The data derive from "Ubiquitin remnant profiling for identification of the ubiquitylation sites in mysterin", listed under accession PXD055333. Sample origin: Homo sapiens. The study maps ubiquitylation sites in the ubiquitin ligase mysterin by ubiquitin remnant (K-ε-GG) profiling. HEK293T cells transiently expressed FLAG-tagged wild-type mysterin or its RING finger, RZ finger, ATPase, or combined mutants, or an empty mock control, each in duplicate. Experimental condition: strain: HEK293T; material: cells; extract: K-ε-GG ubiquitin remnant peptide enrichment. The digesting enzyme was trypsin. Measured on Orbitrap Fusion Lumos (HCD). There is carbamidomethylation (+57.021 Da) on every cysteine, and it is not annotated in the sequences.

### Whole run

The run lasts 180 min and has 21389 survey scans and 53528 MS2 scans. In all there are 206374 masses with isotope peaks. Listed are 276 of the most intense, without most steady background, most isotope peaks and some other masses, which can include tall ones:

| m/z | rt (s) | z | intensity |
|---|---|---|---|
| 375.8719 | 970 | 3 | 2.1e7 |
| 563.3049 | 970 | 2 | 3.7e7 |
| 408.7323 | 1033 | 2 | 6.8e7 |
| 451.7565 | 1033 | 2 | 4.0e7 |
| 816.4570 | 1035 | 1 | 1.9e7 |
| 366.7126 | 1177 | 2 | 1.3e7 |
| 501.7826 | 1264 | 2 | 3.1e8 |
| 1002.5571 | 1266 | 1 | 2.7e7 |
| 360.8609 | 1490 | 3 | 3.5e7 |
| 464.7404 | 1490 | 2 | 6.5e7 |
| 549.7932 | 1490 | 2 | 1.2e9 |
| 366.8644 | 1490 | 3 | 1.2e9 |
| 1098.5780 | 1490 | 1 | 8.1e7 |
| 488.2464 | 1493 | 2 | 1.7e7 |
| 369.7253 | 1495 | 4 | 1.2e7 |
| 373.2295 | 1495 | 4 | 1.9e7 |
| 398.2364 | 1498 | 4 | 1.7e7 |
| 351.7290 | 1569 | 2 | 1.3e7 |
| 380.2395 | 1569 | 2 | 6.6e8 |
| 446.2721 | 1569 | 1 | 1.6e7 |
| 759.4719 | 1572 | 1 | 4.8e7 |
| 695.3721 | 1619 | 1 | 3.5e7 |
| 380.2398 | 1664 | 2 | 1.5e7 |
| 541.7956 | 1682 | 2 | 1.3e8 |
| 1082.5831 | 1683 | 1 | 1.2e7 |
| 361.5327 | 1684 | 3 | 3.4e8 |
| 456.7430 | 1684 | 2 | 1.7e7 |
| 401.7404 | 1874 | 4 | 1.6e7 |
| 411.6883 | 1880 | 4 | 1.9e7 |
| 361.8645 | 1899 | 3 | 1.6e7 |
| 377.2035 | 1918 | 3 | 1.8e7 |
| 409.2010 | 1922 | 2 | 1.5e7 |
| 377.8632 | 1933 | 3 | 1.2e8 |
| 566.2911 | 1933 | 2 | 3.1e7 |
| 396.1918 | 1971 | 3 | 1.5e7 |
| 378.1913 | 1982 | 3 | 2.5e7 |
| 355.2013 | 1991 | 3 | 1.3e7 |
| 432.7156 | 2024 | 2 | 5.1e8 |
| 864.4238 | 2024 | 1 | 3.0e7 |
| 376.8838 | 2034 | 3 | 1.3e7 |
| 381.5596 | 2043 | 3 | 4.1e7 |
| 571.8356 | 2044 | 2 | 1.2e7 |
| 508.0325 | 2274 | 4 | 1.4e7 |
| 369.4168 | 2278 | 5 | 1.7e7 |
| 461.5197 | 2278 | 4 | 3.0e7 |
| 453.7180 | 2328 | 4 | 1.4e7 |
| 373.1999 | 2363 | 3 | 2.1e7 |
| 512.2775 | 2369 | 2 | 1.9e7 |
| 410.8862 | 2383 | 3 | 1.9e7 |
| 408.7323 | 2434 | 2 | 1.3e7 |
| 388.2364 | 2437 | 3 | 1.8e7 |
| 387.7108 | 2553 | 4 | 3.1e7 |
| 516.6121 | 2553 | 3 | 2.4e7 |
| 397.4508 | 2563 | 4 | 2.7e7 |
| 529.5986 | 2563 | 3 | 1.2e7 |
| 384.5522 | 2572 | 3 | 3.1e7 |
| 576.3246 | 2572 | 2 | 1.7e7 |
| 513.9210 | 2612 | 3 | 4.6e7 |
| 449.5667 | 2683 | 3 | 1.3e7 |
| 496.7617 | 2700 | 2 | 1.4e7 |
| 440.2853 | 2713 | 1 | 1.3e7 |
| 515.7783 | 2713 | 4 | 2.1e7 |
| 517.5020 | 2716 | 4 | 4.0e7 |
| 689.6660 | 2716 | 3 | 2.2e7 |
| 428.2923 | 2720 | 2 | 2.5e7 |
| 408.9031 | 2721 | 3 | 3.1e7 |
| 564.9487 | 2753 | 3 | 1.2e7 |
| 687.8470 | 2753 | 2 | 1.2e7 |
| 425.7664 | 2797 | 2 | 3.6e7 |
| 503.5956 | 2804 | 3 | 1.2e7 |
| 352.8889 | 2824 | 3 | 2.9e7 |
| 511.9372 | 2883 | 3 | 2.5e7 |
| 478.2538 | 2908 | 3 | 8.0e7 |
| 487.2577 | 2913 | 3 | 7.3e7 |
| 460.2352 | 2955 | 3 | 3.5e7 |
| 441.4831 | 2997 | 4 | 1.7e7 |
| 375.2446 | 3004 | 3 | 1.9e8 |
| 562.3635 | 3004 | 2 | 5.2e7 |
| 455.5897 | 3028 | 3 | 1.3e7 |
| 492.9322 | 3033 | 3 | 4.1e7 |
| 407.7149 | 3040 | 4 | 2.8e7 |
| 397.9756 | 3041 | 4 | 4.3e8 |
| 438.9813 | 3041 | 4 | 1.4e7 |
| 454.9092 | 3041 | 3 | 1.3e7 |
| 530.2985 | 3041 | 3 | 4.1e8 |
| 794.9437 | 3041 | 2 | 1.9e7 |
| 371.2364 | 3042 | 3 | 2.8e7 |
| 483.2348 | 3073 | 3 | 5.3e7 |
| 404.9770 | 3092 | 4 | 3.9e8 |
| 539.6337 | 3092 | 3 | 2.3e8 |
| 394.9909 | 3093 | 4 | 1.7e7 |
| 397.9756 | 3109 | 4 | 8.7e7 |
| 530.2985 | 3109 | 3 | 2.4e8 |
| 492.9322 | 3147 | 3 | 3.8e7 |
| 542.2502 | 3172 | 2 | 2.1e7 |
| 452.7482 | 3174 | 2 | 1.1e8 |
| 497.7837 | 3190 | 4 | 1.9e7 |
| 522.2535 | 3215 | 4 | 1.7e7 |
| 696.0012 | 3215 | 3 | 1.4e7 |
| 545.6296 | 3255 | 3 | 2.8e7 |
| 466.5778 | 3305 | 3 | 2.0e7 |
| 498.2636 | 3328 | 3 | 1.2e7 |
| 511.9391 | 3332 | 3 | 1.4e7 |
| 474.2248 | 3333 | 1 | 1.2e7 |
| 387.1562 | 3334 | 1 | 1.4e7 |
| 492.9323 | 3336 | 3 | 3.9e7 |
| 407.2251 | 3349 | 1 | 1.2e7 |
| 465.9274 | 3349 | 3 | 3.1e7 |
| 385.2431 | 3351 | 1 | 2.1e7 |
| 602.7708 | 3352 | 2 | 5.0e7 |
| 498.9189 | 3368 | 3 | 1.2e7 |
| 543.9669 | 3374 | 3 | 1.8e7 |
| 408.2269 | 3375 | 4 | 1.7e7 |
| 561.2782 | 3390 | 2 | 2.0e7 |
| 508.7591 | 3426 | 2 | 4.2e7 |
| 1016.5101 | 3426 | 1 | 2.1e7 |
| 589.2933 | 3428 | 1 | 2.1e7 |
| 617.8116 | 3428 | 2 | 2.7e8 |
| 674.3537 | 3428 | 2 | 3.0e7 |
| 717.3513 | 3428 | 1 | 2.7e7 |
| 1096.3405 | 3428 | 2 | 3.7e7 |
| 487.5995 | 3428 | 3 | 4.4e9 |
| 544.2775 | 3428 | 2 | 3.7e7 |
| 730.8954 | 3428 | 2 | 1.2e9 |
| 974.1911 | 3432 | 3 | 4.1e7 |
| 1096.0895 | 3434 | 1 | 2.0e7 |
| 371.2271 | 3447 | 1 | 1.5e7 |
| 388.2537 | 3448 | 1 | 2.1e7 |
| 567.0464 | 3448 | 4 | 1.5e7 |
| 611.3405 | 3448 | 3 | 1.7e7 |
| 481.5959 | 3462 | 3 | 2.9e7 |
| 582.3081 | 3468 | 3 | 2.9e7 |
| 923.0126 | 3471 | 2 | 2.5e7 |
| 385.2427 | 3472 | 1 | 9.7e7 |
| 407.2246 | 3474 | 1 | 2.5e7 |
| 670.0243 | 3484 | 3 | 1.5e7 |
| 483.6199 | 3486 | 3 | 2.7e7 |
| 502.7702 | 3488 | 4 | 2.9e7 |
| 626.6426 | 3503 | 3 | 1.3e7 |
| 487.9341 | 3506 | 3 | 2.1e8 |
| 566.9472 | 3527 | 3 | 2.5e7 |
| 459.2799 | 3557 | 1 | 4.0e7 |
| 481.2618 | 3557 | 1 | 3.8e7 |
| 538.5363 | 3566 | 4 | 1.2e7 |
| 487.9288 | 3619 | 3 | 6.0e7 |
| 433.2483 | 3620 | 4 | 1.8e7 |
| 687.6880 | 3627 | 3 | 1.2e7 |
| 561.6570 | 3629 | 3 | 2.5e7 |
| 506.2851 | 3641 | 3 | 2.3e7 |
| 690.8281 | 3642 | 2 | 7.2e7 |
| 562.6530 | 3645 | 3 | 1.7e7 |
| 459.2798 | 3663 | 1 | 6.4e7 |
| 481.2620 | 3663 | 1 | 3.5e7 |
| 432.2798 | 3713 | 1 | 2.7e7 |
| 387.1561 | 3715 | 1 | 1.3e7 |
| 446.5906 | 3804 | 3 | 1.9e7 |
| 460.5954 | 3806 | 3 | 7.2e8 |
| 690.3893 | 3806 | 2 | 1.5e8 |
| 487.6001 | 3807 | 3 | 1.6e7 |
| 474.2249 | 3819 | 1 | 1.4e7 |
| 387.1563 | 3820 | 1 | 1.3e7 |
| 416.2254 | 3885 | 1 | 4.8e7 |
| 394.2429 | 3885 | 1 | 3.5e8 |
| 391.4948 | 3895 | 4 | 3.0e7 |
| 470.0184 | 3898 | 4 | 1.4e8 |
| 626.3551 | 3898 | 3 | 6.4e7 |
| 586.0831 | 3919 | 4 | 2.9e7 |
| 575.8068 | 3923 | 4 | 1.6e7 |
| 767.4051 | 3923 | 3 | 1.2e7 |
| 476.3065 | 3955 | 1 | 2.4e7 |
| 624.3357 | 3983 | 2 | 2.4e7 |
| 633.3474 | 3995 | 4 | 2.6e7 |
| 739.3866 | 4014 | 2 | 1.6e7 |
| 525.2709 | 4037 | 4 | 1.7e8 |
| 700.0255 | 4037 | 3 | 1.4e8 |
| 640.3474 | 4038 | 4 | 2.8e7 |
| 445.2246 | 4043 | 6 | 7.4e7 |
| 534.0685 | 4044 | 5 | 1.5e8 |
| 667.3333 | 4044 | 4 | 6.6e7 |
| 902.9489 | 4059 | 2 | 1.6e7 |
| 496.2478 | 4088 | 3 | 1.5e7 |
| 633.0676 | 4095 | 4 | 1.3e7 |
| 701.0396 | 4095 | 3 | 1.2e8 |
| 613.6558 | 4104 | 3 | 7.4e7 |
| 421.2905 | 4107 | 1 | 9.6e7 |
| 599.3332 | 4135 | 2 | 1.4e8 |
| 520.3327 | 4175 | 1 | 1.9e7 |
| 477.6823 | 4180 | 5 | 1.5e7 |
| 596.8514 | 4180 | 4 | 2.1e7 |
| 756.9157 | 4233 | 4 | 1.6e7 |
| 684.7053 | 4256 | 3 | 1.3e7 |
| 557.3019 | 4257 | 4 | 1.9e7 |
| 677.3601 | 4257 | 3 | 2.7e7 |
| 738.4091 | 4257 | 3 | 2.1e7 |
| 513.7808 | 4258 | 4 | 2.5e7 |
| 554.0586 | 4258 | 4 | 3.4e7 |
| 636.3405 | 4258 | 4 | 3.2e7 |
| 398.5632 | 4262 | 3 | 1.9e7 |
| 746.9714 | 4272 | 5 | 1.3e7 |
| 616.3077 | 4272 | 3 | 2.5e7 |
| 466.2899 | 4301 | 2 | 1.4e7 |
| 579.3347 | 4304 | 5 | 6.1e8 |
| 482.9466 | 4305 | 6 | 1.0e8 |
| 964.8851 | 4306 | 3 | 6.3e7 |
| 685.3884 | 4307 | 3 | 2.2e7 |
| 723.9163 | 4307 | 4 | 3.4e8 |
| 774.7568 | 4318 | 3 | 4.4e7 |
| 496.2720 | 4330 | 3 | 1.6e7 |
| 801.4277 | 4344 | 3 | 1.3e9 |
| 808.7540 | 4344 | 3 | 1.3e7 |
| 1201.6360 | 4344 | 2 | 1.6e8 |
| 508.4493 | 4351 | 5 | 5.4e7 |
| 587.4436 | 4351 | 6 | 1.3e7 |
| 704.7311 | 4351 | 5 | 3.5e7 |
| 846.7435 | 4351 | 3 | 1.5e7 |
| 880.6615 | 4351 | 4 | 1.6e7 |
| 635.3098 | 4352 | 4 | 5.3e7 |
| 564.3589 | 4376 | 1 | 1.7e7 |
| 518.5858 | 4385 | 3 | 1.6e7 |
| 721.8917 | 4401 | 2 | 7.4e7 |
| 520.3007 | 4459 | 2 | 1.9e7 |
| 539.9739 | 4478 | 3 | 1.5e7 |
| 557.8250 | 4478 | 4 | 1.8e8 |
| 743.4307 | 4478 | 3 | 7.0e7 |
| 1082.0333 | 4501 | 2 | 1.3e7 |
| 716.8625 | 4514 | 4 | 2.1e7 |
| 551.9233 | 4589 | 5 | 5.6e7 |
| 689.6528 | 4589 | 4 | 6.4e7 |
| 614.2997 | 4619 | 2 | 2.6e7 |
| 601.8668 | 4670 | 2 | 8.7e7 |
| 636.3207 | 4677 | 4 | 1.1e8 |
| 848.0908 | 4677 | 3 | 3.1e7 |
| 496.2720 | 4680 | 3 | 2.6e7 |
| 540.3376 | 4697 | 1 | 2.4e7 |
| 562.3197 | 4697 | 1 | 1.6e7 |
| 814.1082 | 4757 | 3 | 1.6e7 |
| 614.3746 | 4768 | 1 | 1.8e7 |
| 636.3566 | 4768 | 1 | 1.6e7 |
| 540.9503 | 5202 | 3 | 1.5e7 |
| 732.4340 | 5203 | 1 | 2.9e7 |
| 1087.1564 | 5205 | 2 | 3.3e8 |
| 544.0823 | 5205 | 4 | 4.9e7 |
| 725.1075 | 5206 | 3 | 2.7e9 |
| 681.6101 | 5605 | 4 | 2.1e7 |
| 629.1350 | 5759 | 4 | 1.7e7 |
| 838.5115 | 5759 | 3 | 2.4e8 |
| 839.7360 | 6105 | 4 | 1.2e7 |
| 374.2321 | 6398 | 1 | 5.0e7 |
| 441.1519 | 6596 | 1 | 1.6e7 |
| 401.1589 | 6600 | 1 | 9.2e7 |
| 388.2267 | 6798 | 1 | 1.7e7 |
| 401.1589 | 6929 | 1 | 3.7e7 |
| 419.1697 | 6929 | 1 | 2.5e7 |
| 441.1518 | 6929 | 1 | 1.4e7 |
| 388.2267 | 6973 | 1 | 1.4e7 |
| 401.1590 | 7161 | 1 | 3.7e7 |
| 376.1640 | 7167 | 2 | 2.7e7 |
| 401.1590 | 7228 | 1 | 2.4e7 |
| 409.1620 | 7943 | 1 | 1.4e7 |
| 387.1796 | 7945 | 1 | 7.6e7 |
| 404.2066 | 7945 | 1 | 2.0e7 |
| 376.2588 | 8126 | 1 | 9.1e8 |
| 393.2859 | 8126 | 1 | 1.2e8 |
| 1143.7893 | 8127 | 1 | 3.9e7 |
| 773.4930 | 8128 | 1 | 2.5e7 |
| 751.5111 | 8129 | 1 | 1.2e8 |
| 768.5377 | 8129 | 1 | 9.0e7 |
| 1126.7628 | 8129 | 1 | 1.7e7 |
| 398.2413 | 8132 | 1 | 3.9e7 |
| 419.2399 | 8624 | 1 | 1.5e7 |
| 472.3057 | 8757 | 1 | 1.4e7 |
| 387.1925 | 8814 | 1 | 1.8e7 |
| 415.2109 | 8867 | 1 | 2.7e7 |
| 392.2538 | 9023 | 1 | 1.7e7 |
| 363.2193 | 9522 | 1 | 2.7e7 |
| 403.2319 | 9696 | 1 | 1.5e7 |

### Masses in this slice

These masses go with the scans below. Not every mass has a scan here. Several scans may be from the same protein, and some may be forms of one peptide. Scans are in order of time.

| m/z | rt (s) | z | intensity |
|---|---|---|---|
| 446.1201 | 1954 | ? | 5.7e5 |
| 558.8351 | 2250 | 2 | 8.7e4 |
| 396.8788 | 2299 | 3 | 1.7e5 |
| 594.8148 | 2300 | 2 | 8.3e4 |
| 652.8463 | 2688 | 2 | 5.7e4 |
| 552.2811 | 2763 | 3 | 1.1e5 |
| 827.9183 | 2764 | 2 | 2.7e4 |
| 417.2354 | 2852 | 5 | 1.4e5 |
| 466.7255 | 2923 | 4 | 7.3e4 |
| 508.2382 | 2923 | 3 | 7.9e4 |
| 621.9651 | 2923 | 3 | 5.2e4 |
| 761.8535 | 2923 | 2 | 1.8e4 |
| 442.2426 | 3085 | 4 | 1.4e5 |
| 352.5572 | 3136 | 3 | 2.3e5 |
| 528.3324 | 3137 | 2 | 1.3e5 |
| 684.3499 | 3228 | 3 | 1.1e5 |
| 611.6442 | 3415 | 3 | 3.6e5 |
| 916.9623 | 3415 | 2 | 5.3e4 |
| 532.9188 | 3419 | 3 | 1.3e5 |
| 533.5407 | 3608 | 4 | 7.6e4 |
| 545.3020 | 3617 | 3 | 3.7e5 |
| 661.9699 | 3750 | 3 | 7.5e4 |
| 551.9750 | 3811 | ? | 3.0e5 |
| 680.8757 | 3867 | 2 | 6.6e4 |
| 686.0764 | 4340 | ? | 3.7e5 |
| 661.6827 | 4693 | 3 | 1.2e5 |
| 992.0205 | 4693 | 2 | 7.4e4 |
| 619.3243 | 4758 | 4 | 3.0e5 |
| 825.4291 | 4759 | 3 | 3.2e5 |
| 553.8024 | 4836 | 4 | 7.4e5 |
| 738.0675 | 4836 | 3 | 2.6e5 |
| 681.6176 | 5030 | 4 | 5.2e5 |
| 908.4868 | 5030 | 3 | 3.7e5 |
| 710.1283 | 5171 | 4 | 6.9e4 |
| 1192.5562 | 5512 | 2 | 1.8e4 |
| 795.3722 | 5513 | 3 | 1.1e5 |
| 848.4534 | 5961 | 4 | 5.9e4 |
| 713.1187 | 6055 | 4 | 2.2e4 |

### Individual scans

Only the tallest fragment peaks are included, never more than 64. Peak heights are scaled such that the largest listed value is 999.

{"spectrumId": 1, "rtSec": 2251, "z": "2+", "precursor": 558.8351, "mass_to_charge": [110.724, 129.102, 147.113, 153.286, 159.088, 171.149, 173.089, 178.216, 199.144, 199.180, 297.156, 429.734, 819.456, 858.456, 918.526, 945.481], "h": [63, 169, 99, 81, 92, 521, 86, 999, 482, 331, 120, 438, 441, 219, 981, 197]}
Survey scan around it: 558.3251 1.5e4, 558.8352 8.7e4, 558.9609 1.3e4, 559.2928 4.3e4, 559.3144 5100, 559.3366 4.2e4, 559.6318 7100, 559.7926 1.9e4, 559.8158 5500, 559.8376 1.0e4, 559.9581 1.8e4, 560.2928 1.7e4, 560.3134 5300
Identified fragments: 129.10 is y1-H2O | 147.11 is y1 | 171.15 is a2 | 199.14 is b2 | 819.46 is y6 | 918.53 is y7
First choice: VVVTK(gg)TVEK (0.90)
From: Neurofilament medium polypeptide (NEFM, P07197)

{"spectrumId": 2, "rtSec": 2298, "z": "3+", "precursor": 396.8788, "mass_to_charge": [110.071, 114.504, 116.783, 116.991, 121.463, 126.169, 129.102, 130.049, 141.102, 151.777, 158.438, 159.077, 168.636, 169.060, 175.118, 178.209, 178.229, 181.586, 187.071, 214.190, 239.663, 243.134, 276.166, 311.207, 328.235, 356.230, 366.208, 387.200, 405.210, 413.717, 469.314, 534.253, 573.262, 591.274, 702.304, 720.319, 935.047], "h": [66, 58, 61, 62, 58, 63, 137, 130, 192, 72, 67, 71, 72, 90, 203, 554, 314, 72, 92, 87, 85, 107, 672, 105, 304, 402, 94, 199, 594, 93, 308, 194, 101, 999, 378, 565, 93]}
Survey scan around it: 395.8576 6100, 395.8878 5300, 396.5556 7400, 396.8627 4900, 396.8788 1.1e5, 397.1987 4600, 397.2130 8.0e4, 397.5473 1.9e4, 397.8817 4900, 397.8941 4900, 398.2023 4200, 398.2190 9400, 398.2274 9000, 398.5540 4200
Identified fragments: 159.08 is EG-CO internal | 169.06 is EG-H2O internal | 175.12 is y1 | 187.07 is EG internal | 243.13 is LE internal | 276.17 is y2 | 328.24 is a2 | 356.23 is b2 | 387.20 is y3-H2O | 405.21 is y3 | 469.31 is b3 | 534.25 is y4 | 573.26 is y5-H2O | 591.27 is y5 | 702.30 is y6-H2O | 720.32 is y6
First choice: K(gg)LLEGEETR (0.99)
From: Neurofilament medium polypeptide (NEFM, P07197) (or a close relative)

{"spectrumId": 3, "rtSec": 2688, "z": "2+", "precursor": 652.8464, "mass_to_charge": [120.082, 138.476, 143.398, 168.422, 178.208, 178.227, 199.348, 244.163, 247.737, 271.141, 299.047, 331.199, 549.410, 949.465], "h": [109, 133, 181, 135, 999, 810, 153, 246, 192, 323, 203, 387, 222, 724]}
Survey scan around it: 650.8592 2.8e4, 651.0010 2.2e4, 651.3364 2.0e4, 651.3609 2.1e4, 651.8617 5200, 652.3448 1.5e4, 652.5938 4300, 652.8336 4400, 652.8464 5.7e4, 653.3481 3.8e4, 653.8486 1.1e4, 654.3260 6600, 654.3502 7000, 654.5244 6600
Identified fragments: 120.08 is imm F | 244.16 is y2 | 331.20 is y3 | 949.47 is y8
First choice: IK(gg)EENFVSPK (0.90)
From: Insulin-like growth factor 2 mRNA-binding protein 3 (IGF2BP3, O00425)

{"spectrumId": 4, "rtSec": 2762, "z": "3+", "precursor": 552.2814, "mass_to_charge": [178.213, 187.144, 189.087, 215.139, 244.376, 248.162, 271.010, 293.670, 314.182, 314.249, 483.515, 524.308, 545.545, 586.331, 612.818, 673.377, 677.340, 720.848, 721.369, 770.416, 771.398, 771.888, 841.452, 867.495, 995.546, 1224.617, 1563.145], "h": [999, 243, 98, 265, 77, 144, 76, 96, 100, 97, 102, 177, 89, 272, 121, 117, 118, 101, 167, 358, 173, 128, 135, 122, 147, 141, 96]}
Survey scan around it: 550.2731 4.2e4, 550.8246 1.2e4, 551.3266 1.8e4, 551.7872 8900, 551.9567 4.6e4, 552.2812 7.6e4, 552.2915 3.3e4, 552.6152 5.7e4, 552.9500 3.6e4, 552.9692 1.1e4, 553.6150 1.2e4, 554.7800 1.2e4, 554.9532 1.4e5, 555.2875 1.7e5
Identified fragments: 187.14 is a2 | 215.14 is b2 | 248.16 is y2 | 524.31 is y4 | 612.82 is y11^2+ | 677.34 is y12^2+ | 720.85 is y13^2+ | 867.50 is y6 | 995.55 is y8 | 1224.62 is y11
First choice: ITSEGGDGATK(gg)YITK (0.99)
From: Neurofilament medium polypeptide (NEFM, P07197)

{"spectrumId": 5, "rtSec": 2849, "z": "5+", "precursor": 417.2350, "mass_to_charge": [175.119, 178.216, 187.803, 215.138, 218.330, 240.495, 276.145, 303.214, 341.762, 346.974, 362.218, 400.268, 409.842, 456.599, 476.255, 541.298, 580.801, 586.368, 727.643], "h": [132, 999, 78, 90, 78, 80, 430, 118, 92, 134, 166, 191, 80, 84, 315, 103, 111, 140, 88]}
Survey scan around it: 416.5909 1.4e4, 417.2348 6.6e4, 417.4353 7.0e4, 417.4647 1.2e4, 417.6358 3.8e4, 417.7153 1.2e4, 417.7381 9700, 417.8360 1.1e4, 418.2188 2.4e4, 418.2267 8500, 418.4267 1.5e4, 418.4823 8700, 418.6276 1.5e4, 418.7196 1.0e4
Identified fragments: 175.12 is y1 | 215.14 is a2 | 303.21 is y2 | 362.22 is y6^2+ | 400.27 is y3 | 586.37 is y5
First choice: IELHGK(gg)PIEVEHSVPKR (0.90)
From: Insulin-like growth factor 2 mRNA-binding protein 3 (IGF2BP3, O00425)

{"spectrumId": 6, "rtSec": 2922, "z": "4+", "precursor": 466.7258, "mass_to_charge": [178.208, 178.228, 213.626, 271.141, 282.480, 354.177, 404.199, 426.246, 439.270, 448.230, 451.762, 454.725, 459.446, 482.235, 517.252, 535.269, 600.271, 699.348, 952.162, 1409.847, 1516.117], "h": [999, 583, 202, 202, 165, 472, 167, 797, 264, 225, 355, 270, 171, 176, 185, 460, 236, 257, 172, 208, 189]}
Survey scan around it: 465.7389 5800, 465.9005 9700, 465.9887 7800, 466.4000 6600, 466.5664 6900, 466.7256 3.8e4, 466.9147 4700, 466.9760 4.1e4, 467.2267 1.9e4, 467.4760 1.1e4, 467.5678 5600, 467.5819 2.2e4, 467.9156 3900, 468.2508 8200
Identified fragments: 448.23 is y3 | 454.73 is y6^2+ | 517.25 is y4-H2O | 535.27 is y4 | 600.27 is b5 | 699.35 is b6
First choice: GQREEVEQMK(gg)SCLR (0.90)
From: Hsp70-binding protein 1 (HSPBP1, Q9NZL4)

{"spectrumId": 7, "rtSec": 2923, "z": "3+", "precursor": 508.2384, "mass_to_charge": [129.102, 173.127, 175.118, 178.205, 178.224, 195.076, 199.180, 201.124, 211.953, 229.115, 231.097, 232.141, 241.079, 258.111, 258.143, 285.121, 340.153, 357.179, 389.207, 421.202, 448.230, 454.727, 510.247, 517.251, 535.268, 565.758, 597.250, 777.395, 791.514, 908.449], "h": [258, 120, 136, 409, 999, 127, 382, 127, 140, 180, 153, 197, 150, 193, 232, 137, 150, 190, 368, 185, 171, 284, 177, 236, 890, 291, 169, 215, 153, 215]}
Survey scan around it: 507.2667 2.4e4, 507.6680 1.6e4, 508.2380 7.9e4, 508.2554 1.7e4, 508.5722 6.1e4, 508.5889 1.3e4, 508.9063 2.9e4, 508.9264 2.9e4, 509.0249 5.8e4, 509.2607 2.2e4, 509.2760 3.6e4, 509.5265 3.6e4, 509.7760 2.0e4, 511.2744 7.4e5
Against scan 6, this peptide measures about 341.18 Da lighter. Shared peaks include scan 6's y3, y4 and y6^2+.
Identified fragments: 175.12 is y1 | 231.10 is a2 | 241.08 is b2-H2O | 258.11 is EQ internal | 340.15 is b3-H2O | 357.18 is VEQ internal | 389.21 is y5^2+ | 448.23 is y3 | 454.73 is y6^2+ | 510.25 is y7-NH3^2+ | 517.25 is y4-H2O | 535.27 is y4 | 597.25 is b5-H2O | 777.40 is y5 | 908.45 is y6
First choice: EEVEQMK(gg)SCLR (0.99)
From: Hsp70-binding protein 1 (HSPBP1, Q9NZL4)

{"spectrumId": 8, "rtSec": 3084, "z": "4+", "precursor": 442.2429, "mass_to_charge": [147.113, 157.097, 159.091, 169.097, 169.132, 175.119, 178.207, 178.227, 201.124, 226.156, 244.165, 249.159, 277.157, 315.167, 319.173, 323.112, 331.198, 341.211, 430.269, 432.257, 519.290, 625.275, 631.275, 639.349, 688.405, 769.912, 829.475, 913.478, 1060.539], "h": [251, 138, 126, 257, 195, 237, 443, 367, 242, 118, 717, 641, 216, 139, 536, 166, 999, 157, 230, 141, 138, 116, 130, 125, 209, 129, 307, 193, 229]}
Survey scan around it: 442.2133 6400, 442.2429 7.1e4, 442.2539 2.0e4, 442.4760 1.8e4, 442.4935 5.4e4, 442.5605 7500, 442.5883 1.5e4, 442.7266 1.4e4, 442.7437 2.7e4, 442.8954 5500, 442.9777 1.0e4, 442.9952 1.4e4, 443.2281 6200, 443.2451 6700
Identified fragments: 147.11 is y1 | 157.10 is y3-H2O^2+ | 226.16 is y2-H2O | 244.17 is y2 | 249.16 is a2 | 277.16 is b2 | 331.20 is y3 | 430.27 is y4
First choice: IYGKIK(gg)EENFVSPK (0.50) or IYGK(gg)IKEENFVSPK (0.40)
The peaks do not settle the modification site.
From: Insulin-like growth factor 2 mRNA-binding protein 3 (IGF2BP3, O00425)

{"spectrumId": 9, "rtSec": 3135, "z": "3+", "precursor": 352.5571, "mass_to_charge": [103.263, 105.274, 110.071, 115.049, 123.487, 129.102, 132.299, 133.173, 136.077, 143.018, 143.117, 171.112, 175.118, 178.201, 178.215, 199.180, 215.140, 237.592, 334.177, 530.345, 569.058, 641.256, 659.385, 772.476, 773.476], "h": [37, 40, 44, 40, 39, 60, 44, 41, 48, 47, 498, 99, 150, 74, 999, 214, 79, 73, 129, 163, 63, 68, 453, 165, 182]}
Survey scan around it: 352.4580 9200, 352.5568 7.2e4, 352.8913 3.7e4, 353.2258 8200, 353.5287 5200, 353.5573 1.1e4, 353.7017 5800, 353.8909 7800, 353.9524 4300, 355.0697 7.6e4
Identified fragments: 143.12 is a2 | 171.11 is b2 | 175.12 is y1 | 530.35 is y3 | 659.39 is y4 | 772.48 is y5
First choice: AVILELK(gg)R (0.99)
From: Thimet oligopeptidase (THOP1, P52888)

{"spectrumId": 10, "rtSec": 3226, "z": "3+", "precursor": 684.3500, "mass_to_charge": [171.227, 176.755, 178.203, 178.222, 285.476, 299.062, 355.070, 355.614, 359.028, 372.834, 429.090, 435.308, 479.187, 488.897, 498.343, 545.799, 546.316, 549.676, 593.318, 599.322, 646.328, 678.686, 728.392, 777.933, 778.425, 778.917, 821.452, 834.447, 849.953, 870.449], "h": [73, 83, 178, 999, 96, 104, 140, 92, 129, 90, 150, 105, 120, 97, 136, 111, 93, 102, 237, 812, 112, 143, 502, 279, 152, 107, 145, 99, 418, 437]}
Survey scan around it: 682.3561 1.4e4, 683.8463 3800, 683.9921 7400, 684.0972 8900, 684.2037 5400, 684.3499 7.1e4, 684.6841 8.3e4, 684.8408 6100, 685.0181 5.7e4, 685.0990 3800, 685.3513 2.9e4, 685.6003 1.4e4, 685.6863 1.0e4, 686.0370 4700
Identified fragments: 479.19 is b6-H2O | 498.34 is y4 | 599.32 is y15^3+ | 678.69 is parent-NH3^3+ | 728.39 is y11^2+ | 777.93 is y12^2+ | 821.45 is y13^2+ | 849.95 is y14^2+ | 870.45 is y7
First choice: (pyro)-QGSPGSVSK(gg)QKPCDLPLR (0.50) or (pyro)-QGSPGSVSKQK(gg)PCDLPLR (0.35)
The peaks do not settle the modification site.
From: Insulin-like growth factor 2 mRNA-binding protein 3 (IGF2BP3, O00425)

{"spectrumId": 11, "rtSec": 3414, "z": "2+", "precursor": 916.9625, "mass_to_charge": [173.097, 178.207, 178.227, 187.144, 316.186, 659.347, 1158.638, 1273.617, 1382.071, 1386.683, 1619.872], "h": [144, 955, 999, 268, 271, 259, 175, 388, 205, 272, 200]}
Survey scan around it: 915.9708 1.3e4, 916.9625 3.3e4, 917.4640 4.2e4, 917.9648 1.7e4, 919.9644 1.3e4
Identified fragments: 187.14 is a2 | 316.19 is b3 | 659.35 is y5 | 1273.62 is y9 | 1386.68 is y10
First choice: TITMLDEQK(gg)EQLNR (0.90)
From: Synaptosomal-associated protein 23 (SNAP23, O00161)

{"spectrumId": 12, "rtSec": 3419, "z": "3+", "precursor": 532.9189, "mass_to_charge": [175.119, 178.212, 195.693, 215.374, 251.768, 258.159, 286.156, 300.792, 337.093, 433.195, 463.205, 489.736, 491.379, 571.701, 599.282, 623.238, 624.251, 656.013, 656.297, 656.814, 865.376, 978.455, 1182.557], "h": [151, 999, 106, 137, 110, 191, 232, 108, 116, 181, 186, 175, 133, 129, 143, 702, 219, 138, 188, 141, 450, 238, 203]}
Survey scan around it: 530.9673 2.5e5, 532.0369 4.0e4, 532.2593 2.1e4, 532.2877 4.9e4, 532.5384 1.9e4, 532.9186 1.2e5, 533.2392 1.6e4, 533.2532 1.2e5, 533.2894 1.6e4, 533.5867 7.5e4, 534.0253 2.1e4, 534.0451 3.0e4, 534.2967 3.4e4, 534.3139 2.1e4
Identified fragments: 175.12 is y1 | 258.16 is a2 | 286.16 is b2 | 433.20 is y5^2+ | 463.21 is y3 | 489.74 is y6^2+ | 623.24 is y4 | 656.30 is y9^2+ | 865.38 is y5 | 978.46 is y6 | 1182.56 is y8
First choice: VWEGFIK(gg)CCQR (0.99)
From: Symplekin (SYMPK, Q92797)

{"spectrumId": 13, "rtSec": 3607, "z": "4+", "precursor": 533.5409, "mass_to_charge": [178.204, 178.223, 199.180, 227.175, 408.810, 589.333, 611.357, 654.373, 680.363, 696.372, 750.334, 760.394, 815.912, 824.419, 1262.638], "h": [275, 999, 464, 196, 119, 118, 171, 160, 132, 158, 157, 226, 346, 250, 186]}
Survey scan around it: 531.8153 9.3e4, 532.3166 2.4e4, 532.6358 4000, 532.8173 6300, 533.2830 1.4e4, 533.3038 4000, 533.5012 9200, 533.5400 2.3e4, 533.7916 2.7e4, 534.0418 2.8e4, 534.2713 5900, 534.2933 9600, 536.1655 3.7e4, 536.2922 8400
Identified fragments: 199.18 is a2 | 227.18 is b2 | 680.36 is y6 | 760.39 is y12^2+ | 815.91 is y13-NH3^2+ | 824.42 is y13^2+ | 1262.64 is y10
First choice: LLSGLQEKPDQK(gg)DGIFTK (0.80) or LLSGLQEK(gg)PDQKDGIFTK (0.10)
The peaks do not settle the modification site.
From: Symplekin (SYMPK, Q92797)

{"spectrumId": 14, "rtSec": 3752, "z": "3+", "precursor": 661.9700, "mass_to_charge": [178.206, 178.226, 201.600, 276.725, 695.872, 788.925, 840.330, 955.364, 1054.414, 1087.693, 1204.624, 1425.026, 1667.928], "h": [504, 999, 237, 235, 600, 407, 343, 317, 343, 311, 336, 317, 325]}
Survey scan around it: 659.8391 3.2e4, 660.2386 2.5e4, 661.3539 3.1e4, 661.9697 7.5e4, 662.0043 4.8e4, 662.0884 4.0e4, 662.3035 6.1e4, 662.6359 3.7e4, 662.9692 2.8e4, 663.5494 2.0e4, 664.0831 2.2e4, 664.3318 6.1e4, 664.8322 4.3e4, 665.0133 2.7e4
Identified fragments: 840.33 is y7 | 955.36 is y8 | 1054.41 is y9
First choice: VK(gg)DSLICVDCAMESSR (0.60)
From: Ubl carboxyl-terminal hydrolase 18 (USP18, Q9UMW8), if the peptide is right

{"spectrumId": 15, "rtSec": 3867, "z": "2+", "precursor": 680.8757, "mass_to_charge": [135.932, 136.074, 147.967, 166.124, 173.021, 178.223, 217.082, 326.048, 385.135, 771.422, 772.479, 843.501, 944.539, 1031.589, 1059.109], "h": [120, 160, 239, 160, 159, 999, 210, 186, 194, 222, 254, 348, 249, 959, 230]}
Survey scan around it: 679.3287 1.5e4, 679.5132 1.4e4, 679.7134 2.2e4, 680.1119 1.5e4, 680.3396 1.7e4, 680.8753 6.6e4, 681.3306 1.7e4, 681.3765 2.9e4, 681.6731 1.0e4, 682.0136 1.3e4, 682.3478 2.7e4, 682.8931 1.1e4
Identified fragments: 217.08 is b2 | 772.48 is y5 | 843.50 is y6 | 944.54 is y7 | 1031.59 is y8
First choice: TDISTALK(gg)EIR (0.99)
From: Neurofilament medium polypeptide (NEFM, P07197)

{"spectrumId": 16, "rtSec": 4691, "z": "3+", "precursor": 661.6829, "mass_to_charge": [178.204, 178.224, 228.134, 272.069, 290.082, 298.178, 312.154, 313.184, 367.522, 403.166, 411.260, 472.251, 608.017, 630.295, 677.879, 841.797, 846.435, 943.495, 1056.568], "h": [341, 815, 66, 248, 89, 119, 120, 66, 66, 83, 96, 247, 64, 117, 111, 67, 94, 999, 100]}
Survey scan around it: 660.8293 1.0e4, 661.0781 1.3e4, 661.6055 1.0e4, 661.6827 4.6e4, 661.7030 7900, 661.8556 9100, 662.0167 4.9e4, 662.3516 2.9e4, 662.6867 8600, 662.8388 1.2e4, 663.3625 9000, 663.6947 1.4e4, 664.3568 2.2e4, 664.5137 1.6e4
Identified fragments: 228.13 is IN internal | 272.07 is b2-H2O | 290.08 is b2 | 298.18 is PTV internal | 403.17 is b3 | 411.26 is LPTV internal | 472.25 is y8^2+ | 630.30 is b5 | 846.44 is y7 | 943.50 is y8 | 1056.57 is y9
First choice: (ac)-SCINLPTVLPGSPSK(gg)TR (0.90)
From: Thymidine kinase, cytosolic (TK1, P04183)

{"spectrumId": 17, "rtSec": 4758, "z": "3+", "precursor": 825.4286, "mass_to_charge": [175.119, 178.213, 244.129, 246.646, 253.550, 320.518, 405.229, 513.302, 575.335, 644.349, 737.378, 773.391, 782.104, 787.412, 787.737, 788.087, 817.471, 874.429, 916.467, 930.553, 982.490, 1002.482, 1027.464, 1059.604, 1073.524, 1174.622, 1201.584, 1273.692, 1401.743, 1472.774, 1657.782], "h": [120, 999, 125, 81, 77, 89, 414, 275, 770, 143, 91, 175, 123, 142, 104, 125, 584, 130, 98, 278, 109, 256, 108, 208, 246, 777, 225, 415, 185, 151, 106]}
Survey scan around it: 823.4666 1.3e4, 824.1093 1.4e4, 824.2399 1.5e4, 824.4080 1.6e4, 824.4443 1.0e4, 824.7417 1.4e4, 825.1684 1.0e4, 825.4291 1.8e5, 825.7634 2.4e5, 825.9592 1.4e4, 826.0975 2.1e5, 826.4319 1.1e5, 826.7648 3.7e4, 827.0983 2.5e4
Identified fragments: 175.12 is y1 | 244.13 is DK internal | 405.23 is y3 | 513.30 is b5 | 575.34 is y5 | 644.35 is b6 | 773.39 is b7 | 817.47 is y6 | 874.43 is b8 | 930.55 is y7 | 1002.48 is b9 | 1059.60 is y8 | 1073.52 is b10 | 1174.62 is y9 | 1201.58 is b11 | 1273.69 is y10 | 1401.74 is y11 | 1472.77 is y12 | 1657.78 is b15
First choice: GLDKVMETQAQVDELK(gg)GIMVR (0.99)
From: Vesicle-associated membrane protein 7 (VAMP7, P51809)

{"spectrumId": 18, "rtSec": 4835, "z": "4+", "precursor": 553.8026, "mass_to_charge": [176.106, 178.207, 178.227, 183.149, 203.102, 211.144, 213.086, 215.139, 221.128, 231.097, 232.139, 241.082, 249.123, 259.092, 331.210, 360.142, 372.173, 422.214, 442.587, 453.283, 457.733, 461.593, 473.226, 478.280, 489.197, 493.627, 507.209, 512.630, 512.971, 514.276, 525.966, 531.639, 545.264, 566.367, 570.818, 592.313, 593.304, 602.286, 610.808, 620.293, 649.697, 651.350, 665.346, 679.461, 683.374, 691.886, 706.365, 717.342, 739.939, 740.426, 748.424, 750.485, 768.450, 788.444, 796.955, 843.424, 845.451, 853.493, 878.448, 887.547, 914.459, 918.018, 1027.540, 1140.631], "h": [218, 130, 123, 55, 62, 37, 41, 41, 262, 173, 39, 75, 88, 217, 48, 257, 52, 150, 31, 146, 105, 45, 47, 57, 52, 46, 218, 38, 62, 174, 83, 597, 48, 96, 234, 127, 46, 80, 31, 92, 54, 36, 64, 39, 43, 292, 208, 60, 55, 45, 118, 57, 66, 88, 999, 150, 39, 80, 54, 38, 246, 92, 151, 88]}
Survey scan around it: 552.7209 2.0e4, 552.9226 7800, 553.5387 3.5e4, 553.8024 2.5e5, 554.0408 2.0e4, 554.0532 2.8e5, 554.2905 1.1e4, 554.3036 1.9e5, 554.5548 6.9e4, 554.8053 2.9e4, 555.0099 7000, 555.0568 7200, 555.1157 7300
Identified fragments: 183.15 is IP-CO internal | 203.10 is TE-CO internal | 211.14 is IP internal | 213.09 is TE-H2O internal | 221.13 is a2 | 231.10 is TE internal | 232.14 is y2 | 241.08 is EE-H2O internal | 249.12 is b2 | 259.09 is EE internal | 331.21 is y3 | 360.14 is TEE internal | 422.21 is y7^2+ | 453.28 is PLK(gg) internal | 457.73 is y8^2+ | 461.59 is y11^3+ | 473.23 is TEEI internal | 478.28 is y4 | 489.20 is b4-H2O | 507.21 is b4 | 514.28 is y9^2+ | 531.64 is y13^3+ | 566.37 is IPLK(gg) internal | 570.82 is y10^2+ | 592.31 is y5 | 602.29 is b5-H2O | 620.29 is b5 | 683.37 is y11-NH3^2+ | 691.89 is y11^2+ | 706.37 is y6 | 717.34 is b6 | 748.42 is y12^2+ | 750.49 is PLK(gg)ILA internal | 788.44 is y13-NH3^2+ | 796.96 is y13^2+ | 843.42 is y7 | 853.49 is y14^2+ | 914.46 is y8 | 918.02 is y15^2+ | 1027.54 is y9 | 1140.63 is y10
First choice: FTEEIPLK(gg)ILAHNNFVGR (0.99)
From: Insulin-like growth factor 2 mRNA-binding protein 3 (IGF2BP3, O00425)

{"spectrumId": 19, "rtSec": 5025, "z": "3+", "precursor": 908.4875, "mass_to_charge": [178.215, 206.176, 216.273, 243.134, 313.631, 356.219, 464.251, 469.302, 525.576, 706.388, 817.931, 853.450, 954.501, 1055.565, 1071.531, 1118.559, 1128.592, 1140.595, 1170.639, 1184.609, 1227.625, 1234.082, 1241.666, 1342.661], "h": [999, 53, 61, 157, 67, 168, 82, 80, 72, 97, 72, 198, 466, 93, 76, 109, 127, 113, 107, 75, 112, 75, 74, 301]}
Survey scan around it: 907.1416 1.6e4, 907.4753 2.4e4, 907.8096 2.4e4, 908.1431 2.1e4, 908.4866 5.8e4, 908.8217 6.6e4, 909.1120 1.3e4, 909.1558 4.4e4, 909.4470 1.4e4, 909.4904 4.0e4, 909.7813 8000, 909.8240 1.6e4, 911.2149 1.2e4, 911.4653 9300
Identified fragments: 243.13 is b2 | 356.22 is b3 | 464.25 is y4 | 469.30 is b4 | 706.39 is y5 | 853.45 is y6 | 954.50 is y7 | 1071.53 is y18^2+ | 1140.60 is y9 | 1184.61 is y20^2+ | 1227.63 is y10 | 1342.66 is y11
First choice: LELLIDKTENLVDSSVTFK(gg)TTSR (0.99)
From: Vesicle-associated membrane protein 7 (VAMP7, P51809)

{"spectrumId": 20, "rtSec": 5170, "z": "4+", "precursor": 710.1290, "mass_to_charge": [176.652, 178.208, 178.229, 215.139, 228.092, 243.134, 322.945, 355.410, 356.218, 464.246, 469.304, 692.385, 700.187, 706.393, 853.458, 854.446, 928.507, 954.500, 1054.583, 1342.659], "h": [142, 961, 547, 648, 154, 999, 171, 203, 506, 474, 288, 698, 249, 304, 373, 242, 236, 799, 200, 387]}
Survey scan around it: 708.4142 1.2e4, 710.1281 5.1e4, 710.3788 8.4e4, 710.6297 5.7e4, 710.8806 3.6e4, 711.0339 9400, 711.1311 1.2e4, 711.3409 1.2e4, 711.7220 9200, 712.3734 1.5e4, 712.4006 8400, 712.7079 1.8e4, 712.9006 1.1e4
Identified fragments: 215.14 is a2 | 243.13 is b2 | 356.22 is b3 | 464.25 is y4 | 469.30 is b4 | 853.46 is y6 | 954.50 is y7 | 1342.66 is y11
First choice: LELLIDK(gg)TENLVDSSVTFK(gg)TTSR (0.35)
From: Vesicle-associated membrane protein 7 (VAMP7, P51809), if the peptide is right

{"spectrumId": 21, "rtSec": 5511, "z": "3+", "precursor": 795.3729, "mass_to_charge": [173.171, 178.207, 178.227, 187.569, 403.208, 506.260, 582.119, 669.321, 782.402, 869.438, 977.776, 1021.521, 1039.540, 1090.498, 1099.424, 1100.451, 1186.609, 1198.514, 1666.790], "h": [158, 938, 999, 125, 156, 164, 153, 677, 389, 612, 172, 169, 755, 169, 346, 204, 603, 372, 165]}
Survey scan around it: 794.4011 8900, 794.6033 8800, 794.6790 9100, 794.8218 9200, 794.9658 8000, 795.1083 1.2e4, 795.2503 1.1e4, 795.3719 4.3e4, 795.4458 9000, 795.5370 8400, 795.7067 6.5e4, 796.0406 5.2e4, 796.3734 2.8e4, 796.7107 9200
Identified fragments: 506.26 is y4 | 669.32 is y5 | 782.40 is y6 | 869.44 is y7 | 1021.52 is y9-H2O | 1039.54 is y9 | 1099.42 is b10 | 1186.61 is y10 | 1198.51 is b11
First choice: ANPDPNCCLGVFGLSLYTTER (0.90)
From: Transformer-2 protein homolog beta (TRA2B, P62995)

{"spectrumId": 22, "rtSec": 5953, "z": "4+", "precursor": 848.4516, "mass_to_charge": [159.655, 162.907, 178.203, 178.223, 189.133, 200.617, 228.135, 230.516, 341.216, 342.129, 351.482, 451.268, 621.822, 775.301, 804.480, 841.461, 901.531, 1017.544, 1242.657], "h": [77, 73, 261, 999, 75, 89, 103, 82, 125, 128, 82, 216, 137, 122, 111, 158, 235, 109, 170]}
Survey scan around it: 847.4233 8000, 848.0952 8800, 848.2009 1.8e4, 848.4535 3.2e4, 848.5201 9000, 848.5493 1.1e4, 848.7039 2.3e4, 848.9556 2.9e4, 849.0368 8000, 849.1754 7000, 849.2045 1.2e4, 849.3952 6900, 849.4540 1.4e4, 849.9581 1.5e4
Identified fragments: -
First choice: no reliable match

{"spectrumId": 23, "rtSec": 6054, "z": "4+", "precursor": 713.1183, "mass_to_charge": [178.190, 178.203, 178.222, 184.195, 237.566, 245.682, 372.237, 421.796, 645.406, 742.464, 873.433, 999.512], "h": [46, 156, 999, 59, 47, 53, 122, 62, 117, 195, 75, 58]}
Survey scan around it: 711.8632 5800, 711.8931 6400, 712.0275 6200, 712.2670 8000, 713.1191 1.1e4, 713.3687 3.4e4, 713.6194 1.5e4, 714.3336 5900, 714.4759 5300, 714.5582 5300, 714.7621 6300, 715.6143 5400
Identified fragments: 645.41 is y5 | 742.46 is y6
First choice: ESIK(gg)DLADYASKNLEAMNPPLFLR (0.30) or ESIKDLADYASK(gg)NLEAMNPPLFLR (0.30)
The peaks do not settle the modification site.
From: Ubiquitin conjugation factor E4 A (UBE4A, Q14139), if the peptide is right

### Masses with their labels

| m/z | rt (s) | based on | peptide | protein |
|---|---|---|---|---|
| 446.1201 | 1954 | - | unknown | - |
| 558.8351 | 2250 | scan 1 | VVVTK(gg)TVEK | NEFM |
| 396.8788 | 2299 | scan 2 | K(gg)LLEGEETR | NEFM (or a close relative) |
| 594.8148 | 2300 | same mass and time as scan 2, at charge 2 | K(gg)LLEGEETR | NEFM (or a close relative) |
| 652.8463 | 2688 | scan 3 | IK(gg)EENFVSPK | IGF2BP3 |
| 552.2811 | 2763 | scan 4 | ITSEGGDGATK(gg)YITK | NEFM |
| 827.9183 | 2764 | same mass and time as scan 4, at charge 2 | ITSEGGDGATK(gg)YITK | NEFM |
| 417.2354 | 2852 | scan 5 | IELHGK(gg)PIEVEHSVPKR | IGF2BP3 |
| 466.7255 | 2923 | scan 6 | GQREEVEQMK(gg)SCLR | HSPBP1 |
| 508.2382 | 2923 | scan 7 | EEVEQMK(gg)SCLR | HSPBP1 |
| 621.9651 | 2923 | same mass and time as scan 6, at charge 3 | GQREEVEQMK(gg)SCLR | HSPBP1 |
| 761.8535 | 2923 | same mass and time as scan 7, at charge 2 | EEVEQMK(gg)SCLR | HSPBP1 |
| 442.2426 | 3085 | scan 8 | IYGKIK(gg)EENFVSPK (site uncertain) | IGF2BP3 |
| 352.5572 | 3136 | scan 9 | AVILELK(gg)R | THOP1 |
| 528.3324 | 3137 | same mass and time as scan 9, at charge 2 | AVILELK(gg)R | THOP1 |
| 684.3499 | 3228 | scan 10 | (pyro)-QGSPGSVSK(gg)QKPCDLPLR (site uncertain) | IGF2BP3 |
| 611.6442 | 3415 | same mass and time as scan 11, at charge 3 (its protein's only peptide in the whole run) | TITMLDEQK(gg)EQLNR | SNAP23 (rests on one peptide) |
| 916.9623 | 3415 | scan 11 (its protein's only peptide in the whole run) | TITMLDEQK(gg)EQLNR | SNAP23 (rests on one peptide) |
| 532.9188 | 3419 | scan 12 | VWEGFIK(gg)CCQR | SYMPK |
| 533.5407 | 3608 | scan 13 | LLSGLQEKPDQK(gg)DGIFTK (site uncertain) | SYMPK |
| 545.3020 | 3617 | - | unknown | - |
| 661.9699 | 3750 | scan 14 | VK(gg)DSLICVDCAMESSR (uncertain) | USP18, if the peptide is right |
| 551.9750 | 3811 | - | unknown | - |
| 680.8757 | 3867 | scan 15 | TDISTALK(gg)EIR | NEFM |
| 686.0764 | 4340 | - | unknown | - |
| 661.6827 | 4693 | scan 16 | (ac)-SCINLPTVLPGSPSK(gg)TR | TK1 |
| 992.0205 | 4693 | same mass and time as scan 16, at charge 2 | (ac)-SCINLPTVLPGSPSK(gg)TR | TK1 |
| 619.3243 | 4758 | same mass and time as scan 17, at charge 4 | GLDKVMETQAQVDELK(gg)GIMVR | VAMP7 |
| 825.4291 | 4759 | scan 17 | GLDKVMETQAQVDELK(gg)GIMVR | VAMP7 |
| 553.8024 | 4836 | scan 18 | FTEEIPLK(gg)ILAHNNFVGR | IGF2BP3 |
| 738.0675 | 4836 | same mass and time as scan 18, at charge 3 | FTEEIPLK(gg)ILAHNNFVGR | IGF2BP3 |
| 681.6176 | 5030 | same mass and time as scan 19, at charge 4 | LELLIDKTENLVDSSVTFK(gg)TTSR | VAMP7 |
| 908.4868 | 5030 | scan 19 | LELLIDKTENLVDSSVTFK(gg)TTSR | VAMP7 |
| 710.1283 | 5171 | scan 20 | LELLIDK(gg)TENLVDSSVTFK(gg)TTSR (only a guess) | VAMP7, if the peptide is right |
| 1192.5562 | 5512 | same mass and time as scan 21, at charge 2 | ANPDPNCCLGVFGLSLYTTER | TRA2B |
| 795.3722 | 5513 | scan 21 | ANPDPNCCLGVFGLSLYTTER | TRA2B |
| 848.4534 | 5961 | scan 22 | unknown | - |
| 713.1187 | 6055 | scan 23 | ESIK(gg)DLADYASKNLEAMNPPLFLR (only a guess) | UBE4A, if the peptide is right |

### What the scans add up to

- Scans 1, 2, 4 and 15: 4 peptides of Neurofilament medium polypeptide (NEFM, P07197). These scans cover residues 264-274, 403-411 and 852-875 of its 916 residues. 1 of the peptides could also come from a close relative.
- Scans 3, 5, 8, 10 and 18: 5 peptides of Insulin-like growth factor 2 mRNA-binding protein 3 (IGF2BP3, O00425). These scans cover residues 61-77, 182-199, 273-290 and 470-483 of its 579 residues.
- Scans 6 and 7: 2 peptides of Hsp70-binding protein 1 (HSPBP1, Q9NZL4). These scans cover residues 85-98 of its 359 residues.
- Scans 12 and 13: 2 peptides of Symplekin (SYMPK, Q92797). These scans cover residues 649-666 and 1034-1044 of its 1274 residues.
- Scans 17 and 19: 2 peptides of Vesicle-associated membrane protein 7 (VAMP7, P51809). These scans cover residues 122-142 and 154-176 of its 220 residues. Scan 20 may belong here too.